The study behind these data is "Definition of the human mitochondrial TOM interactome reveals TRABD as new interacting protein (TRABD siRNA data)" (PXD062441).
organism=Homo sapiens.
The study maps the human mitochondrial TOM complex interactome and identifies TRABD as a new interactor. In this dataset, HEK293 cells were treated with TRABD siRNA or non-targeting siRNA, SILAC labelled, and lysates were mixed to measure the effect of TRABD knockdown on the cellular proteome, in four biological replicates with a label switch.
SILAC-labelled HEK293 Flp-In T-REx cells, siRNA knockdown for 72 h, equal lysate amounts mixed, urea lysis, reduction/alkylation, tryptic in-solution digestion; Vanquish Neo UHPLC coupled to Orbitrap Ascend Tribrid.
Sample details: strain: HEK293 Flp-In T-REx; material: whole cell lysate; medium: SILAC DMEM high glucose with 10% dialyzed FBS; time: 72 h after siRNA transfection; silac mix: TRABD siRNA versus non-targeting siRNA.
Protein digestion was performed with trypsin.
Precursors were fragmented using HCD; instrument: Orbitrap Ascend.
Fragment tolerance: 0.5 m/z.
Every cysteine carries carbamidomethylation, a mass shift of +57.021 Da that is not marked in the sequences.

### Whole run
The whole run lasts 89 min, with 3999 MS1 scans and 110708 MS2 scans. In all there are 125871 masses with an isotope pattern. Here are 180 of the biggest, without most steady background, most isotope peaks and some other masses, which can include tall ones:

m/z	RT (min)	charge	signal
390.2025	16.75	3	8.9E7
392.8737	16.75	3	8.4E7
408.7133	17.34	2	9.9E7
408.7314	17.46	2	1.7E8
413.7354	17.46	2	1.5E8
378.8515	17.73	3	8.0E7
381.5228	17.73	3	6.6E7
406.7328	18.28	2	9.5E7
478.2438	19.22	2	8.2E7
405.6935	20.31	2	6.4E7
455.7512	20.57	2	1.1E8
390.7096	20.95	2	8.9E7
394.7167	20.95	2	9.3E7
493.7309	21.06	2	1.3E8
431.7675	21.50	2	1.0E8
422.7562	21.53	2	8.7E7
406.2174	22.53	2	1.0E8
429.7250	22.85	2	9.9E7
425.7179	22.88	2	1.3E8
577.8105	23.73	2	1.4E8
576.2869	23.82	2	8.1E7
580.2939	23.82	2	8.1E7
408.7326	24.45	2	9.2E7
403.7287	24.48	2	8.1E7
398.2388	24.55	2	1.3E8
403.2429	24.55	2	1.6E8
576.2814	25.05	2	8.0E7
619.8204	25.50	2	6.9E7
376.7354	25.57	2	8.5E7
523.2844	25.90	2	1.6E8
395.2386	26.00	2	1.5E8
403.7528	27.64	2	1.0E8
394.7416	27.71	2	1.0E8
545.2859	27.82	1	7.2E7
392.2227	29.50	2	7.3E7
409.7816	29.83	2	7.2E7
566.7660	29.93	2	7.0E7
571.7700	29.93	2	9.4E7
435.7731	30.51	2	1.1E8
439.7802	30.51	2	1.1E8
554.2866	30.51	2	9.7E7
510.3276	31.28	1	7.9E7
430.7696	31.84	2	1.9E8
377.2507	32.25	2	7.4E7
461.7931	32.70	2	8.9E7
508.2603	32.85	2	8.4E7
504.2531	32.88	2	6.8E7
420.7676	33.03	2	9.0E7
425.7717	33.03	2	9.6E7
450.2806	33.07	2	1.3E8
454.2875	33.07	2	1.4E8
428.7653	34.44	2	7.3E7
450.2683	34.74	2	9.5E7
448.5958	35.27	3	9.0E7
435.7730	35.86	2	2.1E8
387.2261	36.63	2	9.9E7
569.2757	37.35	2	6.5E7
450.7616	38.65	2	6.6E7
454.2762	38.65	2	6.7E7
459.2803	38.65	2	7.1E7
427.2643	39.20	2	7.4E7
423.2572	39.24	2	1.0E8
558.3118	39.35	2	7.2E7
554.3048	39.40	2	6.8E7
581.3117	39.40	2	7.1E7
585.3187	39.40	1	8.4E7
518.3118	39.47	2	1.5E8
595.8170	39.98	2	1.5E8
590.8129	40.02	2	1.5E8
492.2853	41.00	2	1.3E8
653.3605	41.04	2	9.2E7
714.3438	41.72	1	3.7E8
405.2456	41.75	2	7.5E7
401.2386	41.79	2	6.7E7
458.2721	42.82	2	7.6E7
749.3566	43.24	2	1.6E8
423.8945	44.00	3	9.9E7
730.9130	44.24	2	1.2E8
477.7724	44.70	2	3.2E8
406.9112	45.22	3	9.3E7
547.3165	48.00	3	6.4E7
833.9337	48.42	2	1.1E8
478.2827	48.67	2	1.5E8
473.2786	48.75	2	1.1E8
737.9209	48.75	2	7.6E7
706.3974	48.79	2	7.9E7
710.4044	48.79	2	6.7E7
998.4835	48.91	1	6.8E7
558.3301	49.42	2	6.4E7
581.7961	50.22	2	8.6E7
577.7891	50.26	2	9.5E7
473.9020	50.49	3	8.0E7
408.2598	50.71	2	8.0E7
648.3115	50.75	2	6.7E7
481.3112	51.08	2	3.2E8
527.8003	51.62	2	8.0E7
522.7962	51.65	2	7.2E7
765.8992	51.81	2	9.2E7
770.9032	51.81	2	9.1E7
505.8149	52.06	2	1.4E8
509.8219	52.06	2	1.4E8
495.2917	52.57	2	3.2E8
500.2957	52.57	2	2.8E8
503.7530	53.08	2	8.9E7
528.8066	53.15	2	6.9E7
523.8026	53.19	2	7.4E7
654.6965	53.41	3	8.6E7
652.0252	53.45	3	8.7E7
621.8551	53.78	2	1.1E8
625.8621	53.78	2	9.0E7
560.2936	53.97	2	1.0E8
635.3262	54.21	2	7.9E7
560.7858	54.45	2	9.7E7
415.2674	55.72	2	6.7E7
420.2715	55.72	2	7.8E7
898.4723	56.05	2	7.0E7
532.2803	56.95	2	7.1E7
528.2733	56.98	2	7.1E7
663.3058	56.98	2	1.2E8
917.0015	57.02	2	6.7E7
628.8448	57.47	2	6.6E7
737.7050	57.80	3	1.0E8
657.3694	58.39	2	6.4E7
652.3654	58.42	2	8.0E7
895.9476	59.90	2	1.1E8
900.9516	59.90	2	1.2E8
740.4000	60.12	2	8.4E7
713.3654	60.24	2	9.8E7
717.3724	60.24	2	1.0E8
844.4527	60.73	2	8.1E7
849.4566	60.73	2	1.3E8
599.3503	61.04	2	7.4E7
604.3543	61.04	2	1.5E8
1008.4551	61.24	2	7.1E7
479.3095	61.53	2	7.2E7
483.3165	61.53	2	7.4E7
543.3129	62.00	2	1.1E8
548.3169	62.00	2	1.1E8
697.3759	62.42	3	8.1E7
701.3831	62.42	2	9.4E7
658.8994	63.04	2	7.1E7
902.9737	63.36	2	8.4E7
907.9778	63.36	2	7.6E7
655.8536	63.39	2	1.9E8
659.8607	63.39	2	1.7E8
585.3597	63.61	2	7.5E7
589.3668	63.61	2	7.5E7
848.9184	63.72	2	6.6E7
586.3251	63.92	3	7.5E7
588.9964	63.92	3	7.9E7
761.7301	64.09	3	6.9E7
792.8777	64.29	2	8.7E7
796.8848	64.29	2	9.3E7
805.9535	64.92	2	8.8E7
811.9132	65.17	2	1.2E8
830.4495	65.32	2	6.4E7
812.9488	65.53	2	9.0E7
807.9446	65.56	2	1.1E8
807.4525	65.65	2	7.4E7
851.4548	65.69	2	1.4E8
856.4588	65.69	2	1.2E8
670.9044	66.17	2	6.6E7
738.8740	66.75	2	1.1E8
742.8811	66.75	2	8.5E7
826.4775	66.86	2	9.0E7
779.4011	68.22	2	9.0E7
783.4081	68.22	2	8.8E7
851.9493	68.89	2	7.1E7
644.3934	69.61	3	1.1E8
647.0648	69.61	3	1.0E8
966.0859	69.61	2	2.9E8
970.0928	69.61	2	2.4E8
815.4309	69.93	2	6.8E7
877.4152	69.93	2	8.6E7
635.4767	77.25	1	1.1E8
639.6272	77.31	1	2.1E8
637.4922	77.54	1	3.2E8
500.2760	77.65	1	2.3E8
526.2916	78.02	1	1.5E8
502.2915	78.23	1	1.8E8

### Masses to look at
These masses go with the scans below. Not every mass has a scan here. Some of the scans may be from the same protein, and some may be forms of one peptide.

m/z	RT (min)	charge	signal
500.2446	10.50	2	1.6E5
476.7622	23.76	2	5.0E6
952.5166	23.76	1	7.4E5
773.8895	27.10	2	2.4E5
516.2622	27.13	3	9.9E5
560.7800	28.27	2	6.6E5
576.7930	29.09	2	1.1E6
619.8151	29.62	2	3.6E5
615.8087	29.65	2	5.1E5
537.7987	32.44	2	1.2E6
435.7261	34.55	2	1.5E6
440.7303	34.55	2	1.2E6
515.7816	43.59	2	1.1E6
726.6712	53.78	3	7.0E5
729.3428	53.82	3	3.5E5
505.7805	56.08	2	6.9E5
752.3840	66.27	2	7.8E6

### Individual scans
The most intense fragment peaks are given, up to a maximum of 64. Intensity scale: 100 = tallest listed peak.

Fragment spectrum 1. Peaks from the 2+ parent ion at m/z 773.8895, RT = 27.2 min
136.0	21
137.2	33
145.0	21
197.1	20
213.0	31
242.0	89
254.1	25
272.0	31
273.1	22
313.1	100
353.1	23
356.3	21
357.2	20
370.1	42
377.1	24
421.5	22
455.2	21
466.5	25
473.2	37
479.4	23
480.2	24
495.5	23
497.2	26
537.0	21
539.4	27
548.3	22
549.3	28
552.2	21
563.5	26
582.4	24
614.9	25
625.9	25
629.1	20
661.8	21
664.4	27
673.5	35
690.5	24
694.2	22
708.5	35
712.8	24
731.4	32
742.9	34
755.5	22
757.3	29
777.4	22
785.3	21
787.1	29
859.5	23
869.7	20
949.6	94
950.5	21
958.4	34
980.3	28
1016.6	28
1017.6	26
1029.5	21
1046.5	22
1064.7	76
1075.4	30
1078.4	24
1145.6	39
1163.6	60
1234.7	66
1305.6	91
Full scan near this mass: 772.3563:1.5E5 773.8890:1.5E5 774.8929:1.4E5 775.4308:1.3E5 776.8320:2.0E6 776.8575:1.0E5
Sequence: LQAAVDGPMDK(+8)K(+8)EE
Confidence in the match: high, 99%
Not ruled out: none close
From: B-cell receptor-associated protein 31 (BCAP31, P51572)
Annotated peaks:
- 313.1: b3
- 949.6: y8
- 1305.6: y12
- 242.0: b2
- 1064.7: y9
- 1234.7: y11
- 1163.6: y10
- 980.3: b10-H2O
- 549.3: y4
- 664.4: y5
- 582.4: y10^2
- 777.4: y6-H2O
- 1046.5: y9-H2O
- 455.2: a5
- 950.5: y8 M+1
- 356.3: a4

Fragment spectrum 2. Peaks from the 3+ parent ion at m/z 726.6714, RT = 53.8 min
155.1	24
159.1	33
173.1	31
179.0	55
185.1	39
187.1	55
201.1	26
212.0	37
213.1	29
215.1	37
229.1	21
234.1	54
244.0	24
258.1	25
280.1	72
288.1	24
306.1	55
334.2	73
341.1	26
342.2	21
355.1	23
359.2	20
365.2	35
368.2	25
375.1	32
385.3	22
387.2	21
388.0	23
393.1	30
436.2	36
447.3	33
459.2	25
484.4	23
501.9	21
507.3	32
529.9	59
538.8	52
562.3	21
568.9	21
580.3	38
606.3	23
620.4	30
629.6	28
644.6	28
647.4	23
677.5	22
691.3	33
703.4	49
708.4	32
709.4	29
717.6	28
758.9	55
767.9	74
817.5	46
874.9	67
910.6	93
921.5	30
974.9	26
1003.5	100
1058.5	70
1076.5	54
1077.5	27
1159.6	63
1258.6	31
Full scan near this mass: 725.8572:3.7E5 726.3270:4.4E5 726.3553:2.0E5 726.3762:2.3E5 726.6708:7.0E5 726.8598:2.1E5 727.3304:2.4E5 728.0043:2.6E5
Sequence: ATGEADVEFVTHEDAVAAMSK
Confidence in the match: high, 99%
Not ruled out: none close
From: Heterogeneous nuclear ribonucleoprotein H3 (HNRNPH3, P31942)
Annotated peaks:
- 1003.5: y19^2
- 910.6: y17^2
- 767.9: y14^2
- 1058.5: y10
- 874.9: y16^2
- 1159.6: y11
- 529.9: y10^2
- 234.1: y2
- 703.4: y13^2
- 817.5: y15^2
- 580.3: y11^2
- 436.2: y4
- 365.2: y3
- 507.3: y5
- 173.1: b2
- 1258.6: y12
- 921.5: y9
- 629.6: b12^2 or y12^2
- 341.1: b4-H2O
- 974.9: y18^2
- 155.1: b2-H2O
- 606.3: y6
- 677.5: y7
- 387.2: b8^2 or y11^3
- 359.2: b4

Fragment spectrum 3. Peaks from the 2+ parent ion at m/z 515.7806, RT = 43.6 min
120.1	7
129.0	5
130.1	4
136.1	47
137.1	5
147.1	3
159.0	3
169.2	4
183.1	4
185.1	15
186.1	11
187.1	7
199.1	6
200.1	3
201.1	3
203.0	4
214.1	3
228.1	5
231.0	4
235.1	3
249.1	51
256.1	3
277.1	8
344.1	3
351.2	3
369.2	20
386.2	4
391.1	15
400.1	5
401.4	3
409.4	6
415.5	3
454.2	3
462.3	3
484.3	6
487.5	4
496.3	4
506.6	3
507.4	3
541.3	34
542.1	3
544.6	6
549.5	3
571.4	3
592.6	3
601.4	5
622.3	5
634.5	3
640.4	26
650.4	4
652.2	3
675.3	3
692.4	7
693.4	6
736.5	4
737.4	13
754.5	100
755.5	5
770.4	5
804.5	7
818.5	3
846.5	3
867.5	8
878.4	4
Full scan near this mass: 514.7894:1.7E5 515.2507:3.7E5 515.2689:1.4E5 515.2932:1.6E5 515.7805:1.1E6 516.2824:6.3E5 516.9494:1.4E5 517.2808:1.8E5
Sequence: YINVGDLAR(+10)
Confidence in the match: high, 99%
Not ruled out: none close
From: Adenylate kinase isoenzyme 6 (AK6, Q9Y3D8)
Annotated peaks:
- 754.5: y7
- 249.1: a2
- 541.3: y5
- 640.4: y6
- 369.2: y3
- 185.1: y1
- 391.1: b3
- 737.4: y7-NH3
- 867.5: y8
- 277.1: b2
- 484.3: y4
- 755.5: y7 M+1
- 622.3: y6-H2O
- 256.1: y2
- 846.5: b8
- 818.5: a8
- 462.3: a4

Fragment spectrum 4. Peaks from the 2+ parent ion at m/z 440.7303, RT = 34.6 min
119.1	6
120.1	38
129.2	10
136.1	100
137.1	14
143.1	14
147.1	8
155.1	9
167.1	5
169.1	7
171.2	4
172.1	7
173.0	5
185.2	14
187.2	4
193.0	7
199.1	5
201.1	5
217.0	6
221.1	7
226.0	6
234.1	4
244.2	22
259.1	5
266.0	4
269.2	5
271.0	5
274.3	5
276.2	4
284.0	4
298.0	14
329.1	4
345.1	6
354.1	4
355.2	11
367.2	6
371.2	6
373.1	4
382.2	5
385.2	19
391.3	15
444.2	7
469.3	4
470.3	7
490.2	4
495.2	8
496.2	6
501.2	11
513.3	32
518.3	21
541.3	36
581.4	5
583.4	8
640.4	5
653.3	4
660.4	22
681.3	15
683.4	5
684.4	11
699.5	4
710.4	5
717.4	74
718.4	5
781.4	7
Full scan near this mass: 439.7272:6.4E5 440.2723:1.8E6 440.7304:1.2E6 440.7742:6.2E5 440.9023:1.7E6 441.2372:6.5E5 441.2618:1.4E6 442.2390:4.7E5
Sequence: YGFQSLR(+10)
Confidence in the match: high, 99%
Not ruled out: none close
From: Prenylcysteine oxidase 1 (PCYOX1, Q9UHG3)
Annotated peaks:
- 717.4: y6
- 120.1: imm. F
- 513.3: y4
- 660.4: y5
- 385.2: y3
- 185.2: y1
- 298.0: y2
- 583.4: b5
- 221.1: b2
- 718.4: y6 M+1
- 167.1: y1-H2O
- 699.5: y6-H2O

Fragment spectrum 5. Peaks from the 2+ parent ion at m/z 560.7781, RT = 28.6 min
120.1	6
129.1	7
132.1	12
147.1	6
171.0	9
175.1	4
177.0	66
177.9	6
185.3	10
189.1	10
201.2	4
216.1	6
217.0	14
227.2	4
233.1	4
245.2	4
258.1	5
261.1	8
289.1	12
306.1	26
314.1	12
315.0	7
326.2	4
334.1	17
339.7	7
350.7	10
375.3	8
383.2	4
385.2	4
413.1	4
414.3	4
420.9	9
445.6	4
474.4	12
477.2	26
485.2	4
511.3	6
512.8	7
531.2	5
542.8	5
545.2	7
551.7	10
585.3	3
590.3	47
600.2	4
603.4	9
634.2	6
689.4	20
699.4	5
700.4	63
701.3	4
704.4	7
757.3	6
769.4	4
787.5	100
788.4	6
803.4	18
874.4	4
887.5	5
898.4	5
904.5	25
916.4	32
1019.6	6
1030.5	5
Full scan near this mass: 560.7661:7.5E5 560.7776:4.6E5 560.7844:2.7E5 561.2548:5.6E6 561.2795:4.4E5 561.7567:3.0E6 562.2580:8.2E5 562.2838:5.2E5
Sequence: TDTNVLYER(+10)
Confidence in the match: high, 99%
Not ruled out: none close
From: Adenylate kinase isoenzyme 6 (AK6, Q9Y3D8)
Annotated peaks:
- 590.3: y4
- 477.2: y3
- 904.5: y7
- 689.4: y5
- 803.4: y6
- 217.0: b2
- 314.1: y2
- 551.7: precursor-H2O^2
- 185.3: y1
- 189.1: a2
- 1019.6: y8
- 531.2: b5
- 887.5: y7-NH3
- 414.3: b4-H2O

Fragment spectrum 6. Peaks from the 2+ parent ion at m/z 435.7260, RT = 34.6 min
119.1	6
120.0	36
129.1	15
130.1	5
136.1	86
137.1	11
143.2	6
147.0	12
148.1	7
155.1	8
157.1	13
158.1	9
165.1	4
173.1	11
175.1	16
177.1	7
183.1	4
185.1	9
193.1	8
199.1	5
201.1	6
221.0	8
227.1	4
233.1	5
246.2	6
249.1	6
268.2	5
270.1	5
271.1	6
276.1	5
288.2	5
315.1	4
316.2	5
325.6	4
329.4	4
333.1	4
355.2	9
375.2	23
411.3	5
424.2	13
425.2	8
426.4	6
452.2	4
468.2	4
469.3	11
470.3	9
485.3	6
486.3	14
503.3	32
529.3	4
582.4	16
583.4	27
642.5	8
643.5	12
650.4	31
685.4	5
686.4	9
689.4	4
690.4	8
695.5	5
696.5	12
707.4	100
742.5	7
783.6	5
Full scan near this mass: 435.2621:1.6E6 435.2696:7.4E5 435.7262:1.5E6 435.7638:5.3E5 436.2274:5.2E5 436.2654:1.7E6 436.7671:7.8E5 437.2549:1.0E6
Against scan 4, the neutral mass is about 10.01 Da lighter. Shared peaks include that scan's b2 and b5. Moved by the same mass: scan 4's y1 to 175.1, y2 to 288.2, y3 to 375.2, y4 to 503.3, y5 to 650.4.
Sequence: YGFQSLR
Confidence in the match: high, 99%
Not ruled out: none close
From: Prenylcysteine oxidase 1 (PCYOX1, Q9UHG3)
Annotated peaks:
- 707.4: y6
- 120.0: imm. F
- 503.3: y4
- 650.4: y5
- 583.4: b5
- 375.2: y3
- 175.1: y1
- 486.3: y4-NH3
- 157.1: y1-H2O
- 696.5: b6
- 221.0: b2
- 193.1: a2
- 690.4: y6-NH3
- 271.1: y2-NH3
- 485.3: y4-H2O
- 270.1: y2-H2O
- 288.2: y2
- 689.4: y6-H2O

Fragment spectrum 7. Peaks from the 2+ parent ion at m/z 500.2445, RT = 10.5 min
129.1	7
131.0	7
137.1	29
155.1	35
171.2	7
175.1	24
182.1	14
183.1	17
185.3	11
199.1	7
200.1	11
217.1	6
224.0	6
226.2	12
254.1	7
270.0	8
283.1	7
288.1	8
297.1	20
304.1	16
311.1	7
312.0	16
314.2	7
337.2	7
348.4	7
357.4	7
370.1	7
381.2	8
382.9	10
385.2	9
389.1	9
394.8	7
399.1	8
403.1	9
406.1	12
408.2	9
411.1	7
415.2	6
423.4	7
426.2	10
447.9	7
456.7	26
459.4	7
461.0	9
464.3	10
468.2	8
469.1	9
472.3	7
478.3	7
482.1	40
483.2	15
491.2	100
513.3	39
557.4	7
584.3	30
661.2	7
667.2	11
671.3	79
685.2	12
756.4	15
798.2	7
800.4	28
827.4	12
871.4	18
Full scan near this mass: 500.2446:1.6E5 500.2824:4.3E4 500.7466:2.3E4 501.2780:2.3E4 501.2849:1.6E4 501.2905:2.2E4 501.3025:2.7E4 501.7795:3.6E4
Sequence: QAESASEAAK(+8)
Confidence in the match: high, 99%
Not ruled out: none close
From: B-cell receptor-associated protein 31 (BCAP31, P51572)
Annotated peaks:
- 491.2: precursor-H2O^2
- 671.3: y7
- 513.3: y5
- 155.1: y1
- 584.3: y6
- 137.1: y1-H2O
- 800.4: y8
- 297.1: y3
- 871.4: y9
- 183.1: b2-NH3
- 312.0: b3-NH3
- 182.1: b2-H2O
- 226.2: y2
- 685.2: b7-H2O
- 200.1: b2
- 426.2: y4
- 408.2: y4-H2O
- 469.1: b5-H2O
- 399.1: b4-NH3
- 311.1: b3-H2O

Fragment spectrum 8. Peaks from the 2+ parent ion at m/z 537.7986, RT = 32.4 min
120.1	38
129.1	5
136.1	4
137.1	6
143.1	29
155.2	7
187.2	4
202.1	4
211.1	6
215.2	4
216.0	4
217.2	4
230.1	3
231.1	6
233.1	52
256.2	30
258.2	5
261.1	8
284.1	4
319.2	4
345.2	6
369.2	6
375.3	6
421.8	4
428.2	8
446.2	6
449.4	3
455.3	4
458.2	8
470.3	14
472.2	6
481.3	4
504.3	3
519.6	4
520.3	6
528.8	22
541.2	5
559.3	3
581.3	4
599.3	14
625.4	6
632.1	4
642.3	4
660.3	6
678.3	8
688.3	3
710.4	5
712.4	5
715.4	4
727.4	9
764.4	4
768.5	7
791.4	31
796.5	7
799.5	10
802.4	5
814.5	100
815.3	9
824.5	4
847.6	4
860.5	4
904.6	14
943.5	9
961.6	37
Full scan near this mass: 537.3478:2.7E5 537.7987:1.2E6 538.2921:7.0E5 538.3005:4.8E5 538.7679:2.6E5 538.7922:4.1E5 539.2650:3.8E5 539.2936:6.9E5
Sequence: IFSQETLTK(+8)
Confidence in the match: high, 99%
Not ruled out: none close
From: Prenylcysteine oxidase 1 (PCYOX1, Q9UHG3)
Annotated peaks:
- 814.5: y7
- 233.1: a2
- 120.1: imm. F
- 961.6: y8
- 791.4: a7
- 256.2: y2
- 528.8: precursor-H2O^2
- 599.3: y5
- 470.3: y4
- 727.4: y6
- 815.3: y7 M+1
- 943.5: y8-H2O
- 261.1: b2
- 458.2: b4-H2O
- 678.3: a6
- 796.5: y7-H2O
- 155.2: y1
- 369.2: y3
- 710.4: y6-NH3
- 802.4: b7-NH3
- 481.3: y8^2
- 581.3: y5-H2O
- 688.3: b6-H2O

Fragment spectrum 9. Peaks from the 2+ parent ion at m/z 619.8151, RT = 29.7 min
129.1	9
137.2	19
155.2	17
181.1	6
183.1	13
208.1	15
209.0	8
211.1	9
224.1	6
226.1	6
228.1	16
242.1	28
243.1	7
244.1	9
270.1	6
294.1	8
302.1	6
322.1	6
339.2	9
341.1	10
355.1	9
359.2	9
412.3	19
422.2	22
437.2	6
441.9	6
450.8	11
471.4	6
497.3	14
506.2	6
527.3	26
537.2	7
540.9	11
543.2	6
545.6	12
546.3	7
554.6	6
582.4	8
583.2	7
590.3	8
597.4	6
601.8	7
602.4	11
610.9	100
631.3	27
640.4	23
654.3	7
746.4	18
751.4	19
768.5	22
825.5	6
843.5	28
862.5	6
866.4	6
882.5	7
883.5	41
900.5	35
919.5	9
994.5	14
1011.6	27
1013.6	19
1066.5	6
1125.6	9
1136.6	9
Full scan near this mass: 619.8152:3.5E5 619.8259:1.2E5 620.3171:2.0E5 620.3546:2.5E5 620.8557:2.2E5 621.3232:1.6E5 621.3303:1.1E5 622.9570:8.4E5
Sequence: QPLGPDGSQGFK(+8)
Confidence in the match: high, 99%
Not ruled out: none close
From: SUZ RNA-binding domain-containing (SZRD1, Q7Z422)
Annotated peaks:
- 610.9: precursor-H2O^2
- 900.5: y9
- 843.5: y8
- 631.3: y6
- 422.2: y8^2
- 137.2: y1-H2O
- 1013.6: y10
- 746.4: y7
- 155.2: y1
- 208.1: b2-H2O
- 450.8: y9^2
- 341.1: y3-H2O
- 339.2: b3
- 359.2: y3
- 919.5: b10-H2O
- 590.3: b6-H2O
- 882.5: y9-H2O
- 1066.5: b11-H2O
- 226.1: b2
- 825.5: y8-H2O
- 322.1: b3-NH3
- 862.5: b9-H2O
- 302.1: y2

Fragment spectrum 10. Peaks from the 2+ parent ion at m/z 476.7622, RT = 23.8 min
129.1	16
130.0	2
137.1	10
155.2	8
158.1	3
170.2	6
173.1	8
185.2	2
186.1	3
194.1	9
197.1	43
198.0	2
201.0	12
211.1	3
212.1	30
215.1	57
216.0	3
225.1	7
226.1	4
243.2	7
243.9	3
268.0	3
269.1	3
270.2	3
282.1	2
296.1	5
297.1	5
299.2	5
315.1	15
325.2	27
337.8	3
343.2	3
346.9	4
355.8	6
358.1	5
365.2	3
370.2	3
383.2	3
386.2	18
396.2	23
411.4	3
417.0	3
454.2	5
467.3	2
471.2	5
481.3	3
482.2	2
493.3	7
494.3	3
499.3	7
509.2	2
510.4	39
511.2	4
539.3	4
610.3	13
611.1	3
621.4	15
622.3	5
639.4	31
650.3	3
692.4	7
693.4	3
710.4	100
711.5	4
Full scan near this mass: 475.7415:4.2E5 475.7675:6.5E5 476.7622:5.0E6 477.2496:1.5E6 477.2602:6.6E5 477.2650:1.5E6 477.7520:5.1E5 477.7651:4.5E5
Sequence: EIAENALGK(+8)
Confidence in the match: high, 99%
Not ruled out: none close
From: Heterogeneous nuclear ribonucleoprotein H3 (HNRNPH3, P31942)
Annotated peaks:
- 710.4: y7
- 215.1: a2
- 510.4: y5
- 639.4: y6
- 212.1: y2
- 325.2: y3
- 396.2: y4
- 621.4: y6-H2O
- 610.3: b6-H2O
- 137.1: y1-H2O
- 194.1: y2-H2O
- 155.2: y1
- 225.1: b2-H2O
- 692.4: y7-H2O
- 493.3: y5-NH3
- 243.2: b2
- 296.1: b3-H2O
- 539.3: b5-H2O
- 511.2: y5 M+1
- 711.5: y7 M+1
- 494.3: y5-NH3 M+1
- 611.1: b6-H2O M+1

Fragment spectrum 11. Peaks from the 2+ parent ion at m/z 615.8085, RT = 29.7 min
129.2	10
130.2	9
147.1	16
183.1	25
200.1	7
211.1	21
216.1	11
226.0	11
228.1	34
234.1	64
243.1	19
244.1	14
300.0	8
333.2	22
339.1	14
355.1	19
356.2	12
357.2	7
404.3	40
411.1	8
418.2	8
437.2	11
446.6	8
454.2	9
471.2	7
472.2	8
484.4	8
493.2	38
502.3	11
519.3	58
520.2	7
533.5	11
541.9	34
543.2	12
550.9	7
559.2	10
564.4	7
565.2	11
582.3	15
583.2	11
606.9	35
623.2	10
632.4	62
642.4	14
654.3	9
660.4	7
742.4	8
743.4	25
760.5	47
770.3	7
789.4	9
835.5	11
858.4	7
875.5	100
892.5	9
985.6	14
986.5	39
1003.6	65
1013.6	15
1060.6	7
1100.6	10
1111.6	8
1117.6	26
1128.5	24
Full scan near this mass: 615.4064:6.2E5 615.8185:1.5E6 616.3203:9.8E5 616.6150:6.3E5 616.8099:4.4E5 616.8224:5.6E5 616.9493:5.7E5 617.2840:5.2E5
Compared with scan 9, this peptide measures about 8.01 Da lighter. Recurring here: that scan's b2 and b3. Moved by the same mass, divided by the ion's charge: that scan's y1 to 147.1, y6 to 623.2, y8 to 835.5, y8^2 to 418.2, y9 to 892.5.
Sequence: QPLGPDGSQGFK
Confidence in the match: fairly high, 95%
Not ruled out: none close
From: SUZ RNA-binding domain-containing (SZRD1, Q7Z422)
Annotated peaks:
- 493.2: b5
- 606.9: precursor-H2O^2
- 333.2: y3-H2O
- 147.1: y1
- 339.1: b3
- 226.0: b2
- 835.5: y8
- 623.2: y6
- 129.2: y1-H2O
- 892.5: y9
- 446.6: y9^2
- 418.2: y8^2

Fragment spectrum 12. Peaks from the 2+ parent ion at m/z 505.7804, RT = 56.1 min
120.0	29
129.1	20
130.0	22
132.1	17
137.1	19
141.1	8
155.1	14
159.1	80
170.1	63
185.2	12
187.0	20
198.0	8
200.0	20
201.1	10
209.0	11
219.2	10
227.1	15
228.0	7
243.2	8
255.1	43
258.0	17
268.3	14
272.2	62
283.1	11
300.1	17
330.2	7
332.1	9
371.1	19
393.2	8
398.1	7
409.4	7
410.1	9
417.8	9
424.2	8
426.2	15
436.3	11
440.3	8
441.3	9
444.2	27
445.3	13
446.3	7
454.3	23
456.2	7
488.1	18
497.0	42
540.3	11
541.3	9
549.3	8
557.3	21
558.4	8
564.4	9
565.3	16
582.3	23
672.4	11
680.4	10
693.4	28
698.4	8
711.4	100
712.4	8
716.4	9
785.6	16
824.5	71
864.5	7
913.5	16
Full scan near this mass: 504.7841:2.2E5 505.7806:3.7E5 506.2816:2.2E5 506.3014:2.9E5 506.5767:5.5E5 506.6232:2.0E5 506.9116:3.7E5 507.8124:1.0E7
Sequence: WIEQWIK(+8)
Confidence in the match: high, 99%
Not ruled out: none close
From: Adenylate kinase isoenzyme 6 (AK6, Q9Y3D8)
Annotated peaks:
- 711.4: y5
- 824.5: y6
- 272.2: a2
- 497.0: precursor-H2O^2
- 693.4: y5-H2O
- 582.3: y4
- 454.3: y3
- 557.3: b4
- 137.1: y1-H2O
- 300.1: b2
- 565.3: y4-NH3
- 155.1: y1
- 268.3: y2
- 436.3: y3-H2O
- 540.3: b4-NH3
- 712.4: y5 M+1
- 558.4: b4 M+1

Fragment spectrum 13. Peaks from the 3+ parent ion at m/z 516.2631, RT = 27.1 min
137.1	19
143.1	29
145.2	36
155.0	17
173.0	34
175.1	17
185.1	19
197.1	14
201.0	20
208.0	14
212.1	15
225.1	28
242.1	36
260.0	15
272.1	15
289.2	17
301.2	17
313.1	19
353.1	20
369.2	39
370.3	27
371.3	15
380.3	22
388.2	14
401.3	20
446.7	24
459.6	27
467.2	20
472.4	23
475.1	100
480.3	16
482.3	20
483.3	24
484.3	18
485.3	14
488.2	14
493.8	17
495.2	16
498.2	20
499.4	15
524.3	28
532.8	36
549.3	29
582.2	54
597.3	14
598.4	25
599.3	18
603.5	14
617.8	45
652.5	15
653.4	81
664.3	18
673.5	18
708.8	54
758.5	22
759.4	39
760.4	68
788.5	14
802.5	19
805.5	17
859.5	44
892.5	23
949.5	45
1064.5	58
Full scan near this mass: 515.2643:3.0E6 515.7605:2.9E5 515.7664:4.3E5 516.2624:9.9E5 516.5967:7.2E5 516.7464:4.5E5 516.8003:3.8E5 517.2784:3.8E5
Same neutral mass as scan 1, in a different charge state and at about the same time. The peaks in common include scan 1's b2, b3, y4, y5, y8, y9 and y10^2.
Sequence: LQAAVDGPMDK(+8)K(+8)EE
Confidence in the match: high, 99%
Not ruled out: none close
From: B-cell receptor-associated protein 31 (BCAP31, P51572)
Annotated peaks:
- 475.1: y8^2
- 653.4: y12^2
- 1064.5: y9
- 582.2: y10^2
- 949.5: y8
- 617.8: y11^2
- 242.1: b2
- 532.8: y9^2
- 549.3: y4
- 225.1: b2-NH3
- 598.4: b6
- 446.7: y7^2
- 483.3: b5
- 892.5: y7
- 313.1: b3
- 664.3: y5

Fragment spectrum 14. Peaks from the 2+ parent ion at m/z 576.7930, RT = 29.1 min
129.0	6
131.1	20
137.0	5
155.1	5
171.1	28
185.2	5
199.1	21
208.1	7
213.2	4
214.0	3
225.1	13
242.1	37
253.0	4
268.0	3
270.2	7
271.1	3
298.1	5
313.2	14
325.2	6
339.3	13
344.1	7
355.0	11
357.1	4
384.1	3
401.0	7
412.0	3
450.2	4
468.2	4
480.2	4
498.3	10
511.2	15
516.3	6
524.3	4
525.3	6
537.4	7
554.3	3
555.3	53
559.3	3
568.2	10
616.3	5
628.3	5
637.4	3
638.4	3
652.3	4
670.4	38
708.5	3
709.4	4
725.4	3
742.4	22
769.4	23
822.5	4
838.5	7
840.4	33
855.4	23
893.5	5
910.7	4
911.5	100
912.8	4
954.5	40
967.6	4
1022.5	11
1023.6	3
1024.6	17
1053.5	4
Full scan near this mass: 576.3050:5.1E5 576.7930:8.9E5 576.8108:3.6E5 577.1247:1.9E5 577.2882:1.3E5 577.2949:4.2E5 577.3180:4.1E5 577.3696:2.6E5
Relative to scan 1, the neutral mass is about 394.19 Da lighter. Recurring here: that scan's b2 and b3. Moved by the same mass: that scan's y4 to 155.1 (y1 here), y5 to 270.2 (y2 here), y8 to 555.3 (y5 here), y9 to 670.4 (y6 here), y10 to 769.4 (y7 here).
Sequence: LQAAVDGPMDK(+8)
Confidence in the match: high, 99%
Not ruled out: none close
From: B-cell receptor-associated protein 31 (BCAP31, P51572)
Annotated peaks:
- 911.5: y9
- 555.3: y5
- 670.4: y6
- 242.1: b2
- 840.4: y8
- 855.4: a9
- 769.4: y7
- 313.2: b3
- 225.1: b2-NH3
- 1022.5: y10-NH3
- 498.3: y4
- 270.2: y2
- 893.5: y9-H2O
- 155.1: y1
- 137.0: y1-H2O
- 652.3: y6-H2O
- 822.5: y8-H2O
- 480.2: y4-H2O
- 637.4: b7-H2O
- 1023.6: y10-NH3 M+1

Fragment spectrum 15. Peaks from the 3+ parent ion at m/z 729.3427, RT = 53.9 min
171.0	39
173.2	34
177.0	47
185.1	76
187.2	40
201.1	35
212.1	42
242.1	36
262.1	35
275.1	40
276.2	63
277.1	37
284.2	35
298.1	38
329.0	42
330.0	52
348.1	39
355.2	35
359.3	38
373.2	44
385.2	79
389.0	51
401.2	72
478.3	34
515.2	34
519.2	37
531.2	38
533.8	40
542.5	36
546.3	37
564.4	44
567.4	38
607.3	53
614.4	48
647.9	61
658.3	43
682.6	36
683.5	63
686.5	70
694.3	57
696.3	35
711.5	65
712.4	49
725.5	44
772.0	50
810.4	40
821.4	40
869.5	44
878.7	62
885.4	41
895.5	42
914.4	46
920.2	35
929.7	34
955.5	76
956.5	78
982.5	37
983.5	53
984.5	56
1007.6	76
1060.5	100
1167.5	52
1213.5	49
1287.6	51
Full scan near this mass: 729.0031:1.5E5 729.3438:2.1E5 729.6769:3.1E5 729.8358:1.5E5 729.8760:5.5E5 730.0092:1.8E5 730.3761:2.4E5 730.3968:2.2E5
Relative to scan 2, this peptide measures about 8.01 Da heavier. Recurring here: that scan's b2 and b4. Moved by the same mass, divided by the ion's charge: that scan's y2 to 242.1, y3 to 373.2, y5 to 515.2, y6 to 614.4, y10^2 to 533.8.
Sequence: ATGEADVEFVTHEDAVAAMSK(+8)
Confidence in the match: high, 99%
Not ruled out: none close
From: Heterogeneous nuclear ribonucleoprotein H3 (HNRNPH3, P31942)
Annotated peaks:
- 1007.6: y19^2
- 694.3: b13^2
- 1167.5: y11
- 772.0: y14^2
- 614.4: y6
- 914.4: y17^2
- 373.2: y3
- 821.4: y15^2
- 533.8: y10^2
- 359.3: b4
- 242.1: y2
- 173.2: b2
- 515.2: y5

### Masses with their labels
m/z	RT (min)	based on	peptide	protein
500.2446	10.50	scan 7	QAESASEAAK(+8)	BCAP31
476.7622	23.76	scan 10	EIAENALGK(+8)	HNRNPH3
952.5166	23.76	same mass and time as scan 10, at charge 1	EIAENALGK(+8)	HNRNPH3
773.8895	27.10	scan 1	LQAAVDGPMDK(+8)K(+8)EE	BCAP31
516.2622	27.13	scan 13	LQAAVDGPMDK(+8)K(+8)EE	BCAP31
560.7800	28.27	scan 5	TDTNVLYER(+10)	AK6
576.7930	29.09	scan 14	LQAAVDGPMDK(+8)	BCAP31
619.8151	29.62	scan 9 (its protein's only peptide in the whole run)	QPLGPDGSQGFK(+8)	SZRD1 (rests on one peptide)
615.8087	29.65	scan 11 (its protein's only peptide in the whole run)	QPLGPDGSQGFK	SZRD1 (rests on one peptide)
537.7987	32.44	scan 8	IFSQETLTK(+8)	PCYOX1
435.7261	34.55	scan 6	YGFQSLR	PCYOX1
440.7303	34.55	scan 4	YGFQSLR(+10)	PCYOX1
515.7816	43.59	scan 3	YINVGDLAR(+10)	AK6
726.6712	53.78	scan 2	ATGEADVEFVTHEDAVAAMSK	HNRNPH3
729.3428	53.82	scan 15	ATGEADVEFVTHEDAVAAMSK(+8)	HNRNPH3
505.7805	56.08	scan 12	WIEQWIK(+8)	AK6
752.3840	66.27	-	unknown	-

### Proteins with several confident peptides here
- Scans 1, 7, 13 and 14: 3 peptides of B-cell receptor-associated protein 31 (BCAP31, P51572). These scans cover residues 139-148 and 233-246 of its 246 residues.
- Scans 2, 10 and 15: 2 peptides of Heterogeneous nuclear ribonucleoprotein H3 (HNRNPH3, P31942). These scans cover residues 68-76 and 233-253 of its 346 residues.
- Scans 3, 5 and 12: 3 peptides of Adenylate kinase isoenzyme 6 (AK6, Q9Y3D8). These scans cover residues 31-39, 97-105 and 162-168 of its 172 residues.
- Scans 4, 6 and 8: 2 peptides of Prenylcysteine oxidase 1 (PCYOX1, Q9UHG3). These scans cover residues 145-151 and 407-415 of its 505 residues.